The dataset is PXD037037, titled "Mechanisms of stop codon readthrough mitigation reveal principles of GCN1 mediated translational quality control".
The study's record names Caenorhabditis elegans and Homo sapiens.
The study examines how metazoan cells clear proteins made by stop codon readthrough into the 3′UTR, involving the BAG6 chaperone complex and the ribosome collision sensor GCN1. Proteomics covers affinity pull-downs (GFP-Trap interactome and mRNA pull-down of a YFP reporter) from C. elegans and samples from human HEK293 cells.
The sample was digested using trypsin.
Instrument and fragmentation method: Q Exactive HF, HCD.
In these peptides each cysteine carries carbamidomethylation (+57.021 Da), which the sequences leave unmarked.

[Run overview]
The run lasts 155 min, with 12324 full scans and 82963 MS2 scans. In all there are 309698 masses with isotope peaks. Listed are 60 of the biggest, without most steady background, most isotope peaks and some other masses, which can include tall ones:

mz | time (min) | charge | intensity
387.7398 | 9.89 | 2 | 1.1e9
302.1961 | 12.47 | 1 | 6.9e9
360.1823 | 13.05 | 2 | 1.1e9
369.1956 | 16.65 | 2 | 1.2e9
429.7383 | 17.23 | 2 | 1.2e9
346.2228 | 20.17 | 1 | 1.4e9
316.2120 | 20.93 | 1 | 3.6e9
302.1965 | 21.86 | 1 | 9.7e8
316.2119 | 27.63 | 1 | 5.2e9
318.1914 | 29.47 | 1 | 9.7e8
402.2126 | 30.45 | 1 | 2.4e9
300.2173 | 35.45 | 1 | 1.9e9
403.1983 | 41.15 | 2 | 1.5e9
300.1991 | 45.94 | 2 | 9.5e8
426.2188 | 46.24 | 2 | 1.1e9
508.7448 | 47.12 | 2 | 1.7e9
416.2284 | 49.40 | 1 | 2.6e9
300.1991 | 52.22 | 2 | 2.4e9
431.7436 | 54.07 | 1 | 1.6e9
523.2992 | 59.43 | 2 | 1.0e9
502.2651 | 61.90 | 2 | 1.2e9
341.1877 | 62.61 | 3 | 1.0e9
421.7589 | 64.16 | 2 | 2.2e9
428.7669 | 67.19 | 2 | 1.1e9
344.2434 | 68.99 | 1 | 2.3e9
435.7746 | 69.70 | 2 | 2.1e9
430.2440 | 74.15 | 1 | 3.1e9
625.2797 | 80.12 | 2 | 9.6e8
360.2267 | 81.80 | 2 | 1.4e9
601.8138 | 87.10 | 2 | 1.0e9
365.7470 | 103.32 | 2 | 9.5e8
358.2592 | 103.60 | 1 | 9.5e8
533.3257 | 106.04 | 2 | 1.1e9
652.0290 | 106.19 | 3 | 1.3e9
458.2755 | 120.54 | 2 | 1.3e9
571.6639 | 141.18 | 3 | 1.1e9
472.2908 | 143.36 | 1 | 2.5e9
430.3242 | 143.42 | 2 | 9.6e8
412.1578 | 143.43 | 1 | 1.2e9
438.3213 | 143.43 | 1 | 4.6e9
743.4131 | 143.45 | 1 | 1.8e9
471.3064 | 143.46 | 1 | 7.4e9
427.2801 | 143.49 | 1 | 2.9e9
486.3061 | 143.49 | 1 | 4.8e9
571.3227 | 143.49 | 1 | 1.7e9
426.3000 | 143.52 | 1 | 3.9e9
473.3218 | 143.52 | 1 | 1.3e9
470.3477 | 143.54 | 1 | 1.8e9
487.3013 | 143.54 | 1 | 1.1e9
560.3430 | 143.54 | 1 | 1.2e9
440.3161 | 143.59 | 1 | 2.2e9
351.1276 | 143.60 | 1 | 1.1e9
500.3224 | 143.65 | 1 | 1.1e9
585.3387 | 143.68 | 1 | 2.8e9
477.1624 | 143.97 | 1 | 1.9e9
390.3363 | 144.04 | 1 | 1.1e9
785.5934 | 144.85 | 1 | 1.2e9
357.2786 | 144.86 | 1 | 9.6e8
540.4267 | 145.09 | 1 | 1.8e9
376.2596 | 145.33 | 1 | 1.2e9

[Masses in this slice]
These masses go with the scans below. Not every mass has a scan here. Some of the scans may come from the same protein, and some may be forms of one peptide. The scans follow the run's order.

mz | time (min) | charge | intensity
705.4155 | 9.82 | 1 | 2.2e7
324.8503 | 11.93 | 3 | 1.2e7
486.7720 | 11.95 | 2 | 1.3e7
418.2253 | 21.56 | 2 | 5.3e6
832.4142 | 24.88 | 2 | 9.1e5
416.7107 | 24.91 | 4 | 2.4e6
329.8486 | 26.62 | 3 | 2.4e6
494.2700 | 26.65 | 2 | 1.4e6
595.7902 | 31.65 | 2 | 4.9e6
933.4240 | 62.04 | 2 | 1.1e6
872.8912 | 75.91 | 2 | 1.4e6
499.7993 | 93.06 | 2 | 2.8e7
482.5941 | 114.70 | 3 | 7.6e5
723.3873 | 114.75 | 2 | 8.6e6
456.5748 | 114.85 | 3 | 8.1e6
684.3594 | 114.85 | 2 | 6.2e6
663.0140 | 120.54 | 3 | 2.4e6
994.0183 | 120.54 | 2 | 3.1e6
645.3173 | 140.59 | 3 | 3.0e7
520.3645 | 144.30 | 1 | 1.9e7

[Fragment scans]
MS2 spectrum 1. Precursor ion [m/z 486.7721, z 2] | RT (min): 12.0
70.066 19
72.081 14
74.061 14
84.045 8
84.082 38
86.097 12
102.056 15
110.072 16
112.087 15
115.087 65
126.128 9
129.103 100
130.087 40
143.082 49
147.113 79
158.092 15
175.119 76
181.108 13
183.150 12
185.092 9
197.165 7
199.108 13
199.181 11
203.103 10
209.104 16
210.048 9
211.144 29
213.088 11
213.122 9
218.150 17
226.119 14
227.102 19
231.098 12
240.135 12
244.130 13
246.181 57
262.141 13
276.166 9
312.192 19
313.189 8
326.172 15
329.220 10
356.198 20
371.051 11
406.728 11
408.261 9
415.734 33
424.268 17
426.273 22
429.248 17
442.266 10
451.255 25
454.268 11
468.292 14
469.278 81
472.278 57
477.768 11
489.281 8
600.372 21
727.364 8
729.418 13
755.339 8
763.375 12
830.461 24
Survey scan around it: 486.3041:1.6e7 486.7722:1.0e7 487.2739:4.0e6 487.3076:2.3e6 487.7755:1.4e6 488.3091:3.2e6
ID: AATEKPEVK
Estimated probability: 99%
Protein: 26S rRNA (cytosine-C(5))-methyltransferase nsun-1 (nsun-1, Q9TYV5)
Annotation:
70.066 → Imm-P
72.081 → Imm-V
74.061 → Imm-T
84.045 → Imm-E-H2O
84.082 → Imm-K-NH3
102.056 → Imm-E
115.087 → a2
129.103 → y1-H2O
130.087 → y1-NH3
143.082 → b2
147.113 → y1
199.108 → internal-PE-CO
203.103 → internal-TE-CO
213.088 → internal-TE-H2O
226.119 → b3-H2O
227.102 → internal-PE
231.098 → internal-TE
244.130 → b3
246.181 → y2
326.172 → internal-PEV
406.728 → y7-H2O^2
415.734 → y7^2
451.255 → y8^2
454.268 → y4-H2O
472.278 → y4
477.768 → precursor-H2O^2
600.372 → y5
727.364 → b7
729.418 → y6
830.461 → y7

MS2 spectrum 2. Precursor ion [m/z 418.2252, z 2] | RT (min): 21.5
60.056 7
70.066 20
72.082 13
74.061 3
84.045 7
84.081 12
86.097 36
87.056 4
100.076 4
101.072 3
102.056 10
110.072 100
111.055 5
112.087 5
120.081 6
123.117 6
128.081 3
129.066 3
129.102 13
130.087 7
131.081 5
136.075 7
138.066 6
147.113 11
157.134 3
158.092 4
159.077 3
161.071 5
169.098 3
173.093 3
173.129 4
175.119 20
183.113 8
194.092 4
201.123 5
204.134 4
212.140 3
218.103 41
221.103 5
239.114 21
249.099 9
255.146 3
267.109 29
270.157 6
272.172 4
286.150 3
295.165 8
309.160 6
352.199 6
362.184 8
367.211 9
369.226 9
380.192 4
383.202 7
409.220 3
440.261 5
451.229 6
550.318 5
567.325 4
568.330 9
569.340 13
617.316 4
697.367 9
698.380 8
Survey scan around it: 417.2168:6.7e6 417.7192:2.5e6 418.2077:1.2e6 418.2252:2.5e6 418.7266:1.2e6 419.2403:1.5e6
ID: HELAP[+15.9949]PR
Estimated probability: 65%
Protein: Probable ATP synthase subunit g 2, mitochondrial (asg-2, Q18803) (or a close relative), if the peptide is right
Annotation:
70.066 → Imm-P
84.045 → Imm-E-H2O
86.097 → Imm-L/I
102.056 → Imm-E
110.072 → Imm-H
112.087 → Imm-R-NH3
158.092 → y1-NH3
175.119 → y1
239.114 → a2
249.099 → b2-H2O
255.146 → y2-NH3
267.109 → b2
272.172 → y2
352.199 → a3
362.184 → b3-H2O
367.211 → y3-H2O
380.192 → b3
409.220 → precursor-H2O^2
451.229 → b4
569.340 → y5
698.380 → y6

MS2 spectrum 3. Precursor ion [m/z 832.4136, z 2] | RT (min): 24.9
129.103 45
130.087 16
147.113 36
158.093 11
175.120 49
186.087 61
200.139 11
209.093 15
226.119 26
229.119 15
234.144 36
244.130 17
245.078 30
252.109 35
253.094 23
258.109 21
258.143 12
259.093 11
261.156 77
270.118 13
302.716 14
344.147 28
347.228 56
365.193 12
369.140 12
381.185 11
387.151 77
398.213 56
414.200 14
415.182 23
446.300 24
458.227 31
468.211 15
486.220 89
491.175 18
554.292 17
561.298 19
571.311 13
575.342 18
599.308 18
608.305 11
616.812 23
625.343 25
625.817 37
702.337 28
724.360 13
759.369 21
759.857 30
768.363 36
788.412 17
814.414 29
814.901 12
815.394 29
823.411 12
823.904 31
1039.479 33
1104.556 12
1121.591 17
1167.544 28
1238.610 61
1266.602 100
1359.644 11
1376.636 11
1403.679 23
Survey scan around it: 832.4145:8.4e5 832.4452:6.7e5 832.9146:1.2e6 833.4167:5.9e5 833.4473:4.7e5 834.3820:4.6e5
ID: ANLDEPQRDAGVHNK
Estimated probability: 99%
Protein: Fibronectin type-III domain-containing protein (cle-1, G5EGA4)
Annotation:
129.103 → y1-H2O
130.087 → y1-NH3
147.113 → y1
158.093 → a2
186.087 → b2
226.119 → internal-PQ
229.119 → internal-LD
244.130 → y2-NH3
245.078 → internal-DE
252.109 → internal-HN
261.156 → y2
365.193 → internal-AGVH
381.185 → y3-NH3
398.213 → y3
414.200 → b4
561.298 → y10^2
608.305 → y6-NH3
616.812 → y11-H2O^2
625.343 → y6
625.817 → y11^2
702.337 → b13^2
759.369 → b14^2
768.363 → b7
823.411 → precursor-H2O^2
823.904 → precursor-NH3^2
1039.479 → b9
1104.556 → y10-NH3
1121.591 → y10
1167.544 → b11
1238.610 → a12
1266.602 → b12
1403.679 → b13

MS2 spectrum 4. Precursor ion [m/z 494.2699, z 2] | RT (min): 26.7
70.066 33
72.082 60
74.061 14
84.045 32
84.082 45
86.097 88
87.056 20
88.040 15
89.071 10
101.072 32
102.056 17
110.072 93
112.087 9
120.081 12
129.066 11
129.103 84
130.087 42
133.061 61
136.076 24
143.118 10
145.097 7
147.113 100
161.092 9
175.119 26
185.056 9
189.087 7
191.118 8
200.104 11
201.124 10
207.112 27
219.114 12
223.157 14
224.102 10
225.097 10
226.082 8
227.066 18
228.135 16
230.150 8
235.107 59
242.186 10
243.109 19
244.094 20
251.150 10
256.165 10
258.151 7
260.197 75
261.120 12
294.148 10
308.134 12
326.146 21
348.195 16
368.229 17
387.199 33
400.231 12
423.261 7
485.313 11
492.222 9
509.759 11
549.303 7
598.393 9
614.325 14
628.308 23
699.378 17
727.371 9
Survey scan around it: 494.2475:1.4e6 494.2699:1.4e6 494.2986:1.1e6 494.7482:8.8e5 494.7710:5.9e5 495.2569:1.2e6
ID: TSHIAALM[+15.9949]K
Estimated probability: 98%
Protein: 26S rRNA (cytosine-C(5))-methyltransferase nsun-1 (nsun-1, Q9TYV5)
Annotation:
74.061 → a1
84.082 → Imm-K-NH3
86.097 → Imm-L/I
110.072 → Imm-H
129.103 → y1-H2O
130.087 → y1-NH3
147.113 → y1
161.092 → a2
189.087 → b2
230.150 → y2-CH4SO
256.165 → internal-IAA
294.148 → y2
308.134 → b3-H2O
326.146 → b3
368.229 → y7-CH4SO^2
400.231 → y7^2
549.303 → y5
598.393 → y6-CH4SO

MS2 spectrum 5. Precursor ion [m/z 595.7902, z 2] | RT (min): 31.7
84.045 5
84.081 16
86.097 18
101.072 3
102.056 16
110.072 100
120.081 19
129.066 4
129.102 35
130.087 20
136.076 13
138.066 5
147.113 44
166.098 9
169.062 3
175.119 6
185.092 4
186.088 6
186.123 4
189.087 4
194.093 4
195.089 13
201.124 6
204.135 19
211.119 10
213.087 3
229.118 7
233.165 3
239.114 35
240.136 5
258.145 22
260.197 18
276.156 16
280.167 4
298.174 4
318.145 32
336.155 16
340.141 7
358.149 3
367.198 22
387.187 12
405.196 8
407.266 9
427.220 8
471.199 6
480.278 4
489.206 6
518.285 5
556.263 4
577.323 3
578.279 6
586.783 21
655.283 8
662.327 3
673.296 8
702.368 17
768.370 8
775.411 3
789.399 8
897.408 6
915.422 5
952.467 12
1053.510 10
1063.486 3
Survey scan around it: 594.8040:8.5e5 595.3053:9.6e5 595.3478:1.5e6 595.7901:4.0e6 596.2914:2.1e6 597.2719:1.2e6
ID: HTYSPSIEEK
Estimated probability: 99%
Protein: US6 (CELE_F46C8.3, Q9GYP5)
Annotation:
84.045 → Imm-E-H2O
84.081 → Imm-K-NH3
86.097 → Imm-L/I
102.056 → Imm-E
110.072 → Imm-H
129.102 → y1-H2O
130.087 → y1-NH3
136.076 → Imm-Y
147.113 → y1
185.092 → internal-SP
201.124 → internal-SI
211.119 → a2
239.114 → b2
258.145 → y2-H2O
276.156 → y2
280.167 → internal-PSI-H2O
298.174 → internal-PSI
387.187 → y3-H2O
405.196 → y3
427.220 → internal-PSIE
471.199 → b4-H2O
489.206 → b4
518.285 → y4
556.263 → internal-PSIEE
586.783 → precursor-H2O^2
655.283 → b6-H2O
673.296 → b6
702.368 → y6
768.370 → b7-H2O
789.399 → y7
897.408 → b8-H2O
915.422 → b8
952.467 → y8
1053.510 → y9

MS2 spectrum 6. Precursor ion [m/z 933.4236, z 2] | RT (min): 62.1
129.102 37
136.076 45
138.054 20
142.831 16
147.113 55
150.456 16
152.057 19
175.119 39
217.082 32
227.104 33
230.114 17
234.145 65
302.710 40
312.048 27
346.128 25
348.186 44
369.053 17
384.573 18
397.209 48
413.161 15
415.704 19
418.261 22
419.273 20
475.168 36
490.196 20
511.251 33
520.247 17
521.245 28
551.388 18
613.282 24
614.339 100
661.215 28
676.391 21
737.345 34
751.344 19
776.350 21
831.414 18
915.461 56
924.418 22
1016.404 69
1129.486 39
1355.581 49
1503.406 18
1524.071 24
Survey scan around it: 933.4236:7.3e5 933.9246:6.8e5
ID: ESNEPMRGDLPEYNSK
Estimated probability: 85%
Protein: Fibronectin type-III domain-containing protein (cle-1, G5EGA4)
Annotation:
129.102 → y1-H2O
136.076 → Imm-Y
147.113 → y1
217.082 → b2
234.145 → y2
348.186 → y3
511.251 → y4
737.345 → y6
924.418 → precursor-H2O^2
1016.404 → b9
1129.486 → b10
1355.581 → b12

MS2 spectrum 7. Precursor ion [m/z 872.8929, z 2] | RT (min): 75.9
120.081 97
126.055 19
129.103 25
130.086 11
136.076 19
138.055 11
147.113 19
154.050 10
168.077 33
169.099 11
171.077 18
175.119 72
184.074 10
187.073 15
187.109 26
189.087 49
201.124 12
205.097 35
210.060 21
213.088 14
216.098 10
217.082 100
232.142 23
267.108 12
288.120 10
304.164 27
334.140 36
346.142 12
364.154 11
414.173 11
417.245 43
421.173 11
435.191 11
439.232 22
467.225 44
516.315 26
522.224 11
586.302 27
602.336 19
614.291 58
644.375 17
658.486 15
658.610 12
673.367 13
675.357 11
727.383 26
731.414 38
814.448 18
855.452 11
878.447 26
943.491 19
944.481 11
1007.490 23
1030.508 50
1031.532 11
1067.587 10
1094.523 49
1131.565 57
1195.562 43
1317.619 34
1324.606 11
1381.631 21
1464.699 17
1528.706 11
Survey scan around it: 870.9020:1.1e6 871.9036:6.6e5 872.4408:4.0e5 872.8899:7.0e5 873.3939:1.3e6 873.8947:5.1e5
ID: SEFGETSEM[+15.9949]SQVLER
Estimated probability: 99%
Protein: Probable methylmalonyl-CoA mutase, mitochondrial (mmcm-1, Q23381)
Annotation:
120.081 → Imm-F
175.119 → y1
187.073 → internal-GE
189.087 → a2
205.097 → internal-FG
216.098 → internal-SQ
217.082 → b2
288.120 → internal-GET
304.164 → y2
334.140 → internal-EFG
346.142 → b3-H2O
364.154 → b3
417.245 → y3
421.173 → b4
435.191 → internal-FGET
516.315 → y4
644.375 → y5
731.414 → y6
814.448 → y7-CH4SO
878.447 → y7
943.491 → y8-CH4SO
1007.490 → y8
1094.523 → y9
1131.565 → y10-CH4SO
1195.562 → y10
1324.606 → y11
1381.631 → y12
1464.699 → y13-CH4SO
1528.706 → y13

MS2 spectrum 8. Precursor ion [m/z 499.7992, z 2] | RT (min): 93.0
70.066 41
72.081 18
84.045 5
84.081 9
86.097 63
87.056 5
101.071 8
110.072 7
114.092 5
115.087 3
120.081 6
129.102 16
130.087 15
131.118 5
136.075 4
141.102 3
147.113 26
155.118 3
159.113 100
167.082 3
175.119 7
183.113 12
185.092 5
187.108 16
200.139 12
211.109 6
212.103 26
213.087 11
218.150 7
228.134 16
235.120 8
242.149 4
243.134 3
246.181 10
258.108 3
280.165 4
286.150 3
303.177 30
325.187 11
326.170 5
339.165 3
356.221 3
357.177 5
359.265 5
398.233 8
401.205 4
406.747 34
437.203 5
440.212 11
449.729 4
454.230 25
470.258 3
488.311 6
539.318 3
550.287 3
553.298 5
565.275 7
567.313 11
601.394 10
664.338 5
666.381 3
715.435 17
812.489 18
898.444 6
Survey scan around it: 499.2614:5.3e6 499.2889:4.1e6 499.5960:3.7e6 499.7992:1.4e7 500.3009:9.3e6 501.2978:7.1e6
ID: SVPNLEIVK
Estimated probability: 99%
Protein: 26S rRNA (cytosine-C(5))-methyltransferase nsun-1 (nsun-1, Q9TYV5)
Annotation:
70.066 → Imm-P
72.081 → Imm-V
84.045 → Imm-E-H2O
84.081 → Imm-K-NH3
86.097 → Imm-L/I
87.056 → Imm-N
129.102 → y1-H2O
130.087 → y1-NH3
147.113 → y1
159.113 → a2
187.108 → b2
200.139 → internal-NL-CO
212.103 → internal-PN
228.134 → internal-NL
243.134 → internal-LE
246.181 → y2
325.187 → internal-PNL
339.165 → internal-NLE-H2O
356.221 → internal-LEI
357.177 → internal-NLE
359.265 → y3
398.233 → y7-NH3^2
406.747 → y7^2
454.230 → internal-PNLE
470.258 → internal-NLEI
488.311 → y4
567.313 → internal-PNLEI
601.394 → y5
666.381 → internal-PNLEIV
715.435 → y6
812.489 → y7

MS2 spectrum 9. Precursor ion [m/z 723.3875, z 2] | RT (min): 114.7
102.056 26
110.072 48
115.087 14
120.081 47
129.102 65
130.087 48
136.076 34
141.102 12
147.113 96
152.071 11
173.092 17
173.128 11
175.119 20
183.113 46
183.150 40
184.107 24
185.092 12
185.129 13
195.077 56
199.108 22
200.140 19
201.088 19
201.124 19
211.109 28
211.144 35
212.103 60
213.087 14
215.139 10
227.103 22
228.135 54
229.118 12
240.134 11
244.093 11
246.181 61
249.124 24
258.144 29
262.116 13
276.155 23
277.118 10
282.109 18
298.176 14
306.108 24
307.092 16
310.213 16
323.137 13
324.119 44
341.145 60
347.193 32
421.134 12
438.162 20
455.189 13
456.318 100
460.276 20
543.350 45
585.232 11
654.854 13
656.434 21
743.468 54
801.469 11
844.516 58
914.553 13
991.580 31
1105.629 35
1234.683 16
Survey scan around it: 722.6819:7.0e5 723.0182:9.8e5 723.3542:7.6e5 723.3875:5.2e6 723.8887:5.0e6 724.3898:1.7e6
ID: NPENFTSLSPIVK
Estimated probability: 99%
Protein: NADH dehydrogenase [ubiquinone] iron-sulfur protein 5 (nduf-5, Q9N3D9)
Annotation:
102.056 → Imm-E
120.081 → Imm-F
129.102 → y1-H2O
130.087 → y1-NH3
147.113 → y1
173.128 → internal-SL-CO
183.113 → internal-SL-H2O
183.150 → internal-PI-CO
184.107 → a2
185.092 → internal-SP
195.077 → b2-NH3
199.108 → internal-PE-CO
201.124 → internal-SL
211.144 → internal-PI
212.103 → b2
227.103 → internal-PE
244.093 → internal-EN
246.181 → y2
249.124 → internal-FT
262.116 → internal-NF
298.176 → internal-LSP
310.213 → internal-PIV
323.137 → b3-H2O
324.119 → b3-NH3
341.145 → b3
438.162 → b4-NH3
455.189 → b4
456.318 → y4
543.350 → y5
585.232 → b5-NH3
656.434 → y6
743.468 → y7
844.516 → y8
991.580 → y9
1105.629 → y10

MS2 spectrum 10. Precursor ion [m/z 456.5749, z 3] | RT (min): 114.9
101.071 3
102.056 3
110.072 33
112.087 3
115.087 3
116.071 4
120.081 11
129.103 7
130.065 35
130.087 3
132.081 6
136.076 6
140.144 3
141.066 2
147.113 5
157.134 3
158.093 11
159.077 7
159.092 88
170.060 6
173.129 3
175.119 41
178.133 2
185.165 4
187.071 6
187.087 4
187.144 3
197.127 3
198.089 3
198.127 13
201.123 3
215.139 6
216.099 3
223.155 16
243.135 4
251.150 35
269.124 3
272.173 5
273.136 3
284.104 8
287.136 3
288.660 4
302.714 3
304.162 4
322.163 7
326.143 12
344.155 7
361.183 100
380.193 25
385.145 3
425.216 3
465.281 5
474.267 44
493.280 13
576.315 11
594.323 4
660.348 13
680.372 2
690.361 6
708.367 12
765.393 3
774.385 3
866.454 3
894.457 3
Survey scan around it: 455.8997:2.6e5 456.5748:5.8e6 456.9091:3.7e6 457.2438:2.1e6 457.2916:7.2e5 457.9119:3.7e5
ID: HLEITNWLGER
Estimated probability: 99%
Protein: Phosphoenolpyruvate carboxykinase [GTP] (pck-1, O44906)
Annotation:
102.056 → Imm-E
110.072 → Imm-H
112.087 → Imm-R-NH3
158.093 → y1-NH3
159.077 → internal-GE-CO
159.092 → Imm-W
175.119 → y1
187.071 → internal-GE
187.144 → internal-IT-CO
197.127 → internal-IT-H2O
198.089 → internal-TN-H2O
215.139 → internal-IT
216.099 → internal-TN
223.155 → a2
243.135 → internal-LE
251.150 → b2
287.136 → y2-NH3
288.660 → b5-H2O^2
304.162 → y2
322.163 → y5-NH3^2
344.155 → y3-NH3
361.183 → y3
380.193 → b3
465.281 → a4
474.267 → y4
493.280 → b4
576.315 → b5-H2O
594.323 → b5
660.348 → y5
680.372 → a6
690.361 → b6-H2O
708.367 → b6
774.385 → y6

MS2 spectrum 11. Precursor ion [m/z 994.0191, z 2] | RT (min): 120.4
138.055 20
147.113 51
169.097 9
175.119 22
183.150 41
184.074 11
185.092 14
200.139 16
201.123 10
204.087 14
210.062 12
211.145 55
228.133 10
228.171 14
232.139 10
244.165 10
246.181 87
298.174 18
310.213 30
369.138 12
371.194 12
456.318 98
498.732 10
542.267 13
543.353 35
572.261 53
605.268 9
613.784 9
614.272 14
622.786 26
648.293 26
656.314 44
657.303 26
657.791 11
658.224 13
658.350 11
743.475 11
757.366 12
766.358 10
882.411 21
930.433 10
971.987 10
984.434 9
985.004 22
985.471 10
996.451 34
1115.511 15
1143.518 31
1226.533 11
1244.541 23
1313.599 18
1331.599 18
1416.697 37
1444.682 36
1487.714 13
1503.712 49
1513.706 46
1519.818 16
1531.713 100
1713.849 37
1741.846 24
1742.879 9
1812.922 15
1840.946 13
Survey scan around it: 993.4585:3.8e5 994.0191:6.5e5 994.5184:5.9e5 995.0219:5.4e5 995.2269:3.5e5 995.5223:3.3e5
Against scan 9, this peptide measures about 541.26 Da heavier. Shared peaks include that scan's y1, y2, y4, y5 and y7. Moved by the same mass: that scan's b3 to 882.411 (b8 here), b4 to 996.451 (b9 here).
ID: [+42.0106]-ATGNRNPENFTSLSPIVK
Estimated probability: 99%
Protein: NADH dehydrogenase [ubiquinone] iron-sulfur protein 5 (nduf-5, Q9N3D9)
Annotation:
147.113 → y1
183.150 → internal-PI-CO
185.092 → internal-SP
201.123 → internal-SL
211.145 → internal-PI
228.171 → y2-H2O
246.181 → y2
298.174 → internal-LSP
310.213 → internal-PIV
369.138 → b4-NH3
456.318 → y4
498.732 → b9^2
542.267 → b5
543.353 → y5
572.261 → b10^2
613.784 → b11-H2O^2
614.272 → b11-NH3^2
622.786 → b11^2
656.314 → b6
657.303 → b12-H2O^2
657.791 → b12-NH3^2
743.475 → y7
757.366 → b14-H2O^2
766.358 → b14^2
882.411 → b8
985.004 → precursor-H2O^2
996.451 → b9
1143.518 → b10
1226.533 → b11-H2O
1313.599 → b12-H2O
1331.599 → b12
1444.682 → b13
1503.712 → a14
1513.706 → b14-H2O
1531.713 → b14
1713.849 → a16
1741.846 → b16
1812.922 → a17
1840.946 → b17

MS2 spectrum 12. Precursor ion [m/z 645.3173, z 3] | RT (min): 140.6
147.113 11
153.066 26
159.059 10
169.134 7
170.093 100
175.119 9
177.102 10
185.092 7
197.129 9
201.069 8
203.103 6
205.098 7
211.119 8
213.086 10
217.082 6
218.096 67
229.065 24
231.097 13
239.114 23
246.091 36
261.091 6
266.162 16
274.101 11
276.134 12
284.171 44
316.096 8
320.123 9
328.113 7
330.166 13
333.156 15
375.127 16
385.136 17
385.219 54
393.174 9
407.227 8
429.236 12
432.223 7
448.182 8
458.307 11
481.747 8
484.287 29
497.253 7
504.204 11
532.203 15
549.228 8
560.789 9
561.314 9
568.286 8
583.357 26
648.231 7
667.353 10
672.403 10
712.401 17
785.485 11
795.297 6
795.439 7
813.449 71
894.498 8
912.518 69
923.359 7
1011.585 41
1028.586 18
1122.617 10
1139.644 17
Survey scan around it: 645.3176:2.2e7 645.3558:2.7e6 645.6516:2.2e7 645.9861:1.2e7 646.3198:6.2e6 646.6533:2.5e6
ID: NMETDGFQVVTEVVTHK
Estimated probability: 99%
Protein: Phosphoenolpyruvate carboxykinase [GTP] (pck-1, O44906)
Annotation:
147.113 → y1
177.102 → internal-GF-CO
203.103 → internal-ET-CO
205.098 → internal-GF
211.119 → internal-TH-CO
213.086 → internal-ET-H2O
217.082 → internal-TD
218.096 → a2
229.065 → b2-NH3
231.097 → internal-ET
239.114 → internal-TH
246.091 → b2
261.091 → internal-ME
266.162 → y2-H2O
276.134 → internal-FQ
284.171 → y2
320.123 → internal-DGF
330.166 → internal-VTE
333.156 → internal-GFQ
385.219 → y3
407.227 → y7^2
429.236 → internal-VVTE
432.223 → internal-GFQV
448.182 → internal-DGFQ
484.287 → y4
561.314 → y10-H2O^2
583.357 → y5
648.231 → b6
712.401 → y6
795.297 → b7
795.439 → y7-H2O
813.449 → y7
894.498 → y8-H2O
912.518 → y8
923.359 → b8
1011.585 → y9
1122.617 → y10-NH3
1139.644 → y10

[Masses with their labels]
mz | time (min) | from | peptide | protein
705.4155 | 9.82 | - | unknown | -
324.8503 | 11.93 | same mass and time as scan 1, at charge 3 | AATEKPEVK | nsun-1
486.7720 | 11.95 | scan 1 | AATEKPEVK | nsun-1
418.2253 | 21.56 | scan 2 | HELAP[+15.9949]PR (uncertain) | asg-2 (or a close relative), if the peptide is right
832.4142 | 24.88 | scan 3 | ANLDEPQRDAGVHNK | cle-1
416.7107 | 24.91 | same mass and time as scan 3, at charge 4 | ANLDEPQRDAGVHNK | cle-1
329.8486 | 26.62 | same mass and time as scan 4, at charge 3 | TSHIAALM[+15.9949]K | nsun-1
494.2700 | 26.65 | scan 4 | TSHIAALM[+15.9949]K | nsun-1
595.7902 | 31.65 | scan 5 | HTYSPSIEEK | US6 (Q9GYP5)
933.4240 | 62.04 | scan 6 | ESNEPMRGDLPEYNSK | cle-1
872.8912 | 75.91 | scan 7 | SEFGETSEM[+15.9949]SQVLER | mmcm-1
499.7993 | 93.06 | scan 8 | SVPNLEIVK | nsun-1
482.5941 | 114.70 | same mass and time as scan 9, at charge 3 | NPENFTSLSPIVK | nduf-5
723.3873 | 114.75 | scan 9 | NPENFTSLSPIVK | nduf-5
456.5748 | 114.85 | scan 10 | HLEITNWLGER | pck-1
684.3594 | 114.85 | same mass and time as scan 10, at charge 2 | HLEITNWLGER | pck-1
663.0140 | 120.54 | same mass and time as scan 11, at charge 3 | [+42.0106]-ATGNRNPENFTSLSPIVK | nduf-5
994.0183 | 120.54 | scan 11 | [+42.0106]-ATGNRNPENFTSLSPIVK | nduf-5
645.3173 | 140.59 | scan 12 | NMETDGFQVVTEVVTHK | pck-1
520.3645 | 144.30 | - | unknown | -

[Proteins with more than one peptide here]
- Scans 1, 4 and 8: 3 peptides of 26S rRNA (cytosine-C(5))-methyltransferase nsun-1 (nsun-1, Q9TYV5). These scans cover residues 15-23, 152-160 and 320-328 of its 664 residues.
- Scans 3 and 6: 2 peptides of Fibronectin type-III domain-containing protein (cle-1, G5EGA4). These scans cover residues 838-853 and 972-986 of its 1175 residues.
- Scans 9 and 11: 2 peptides of NADH dehydrogenase [ubiquinone] iron-sulfur protein 5 (nduf-5, Q9N3D9). These scans cover residues 2-19 of its 121 residues.
- Scans 10 and 12: 2 peptides of Phosphoenolpyruvate carboxykinase [GTP] (pck-1, O44906). These scans cover residues 10-26 and 408-418 of its 651 residues.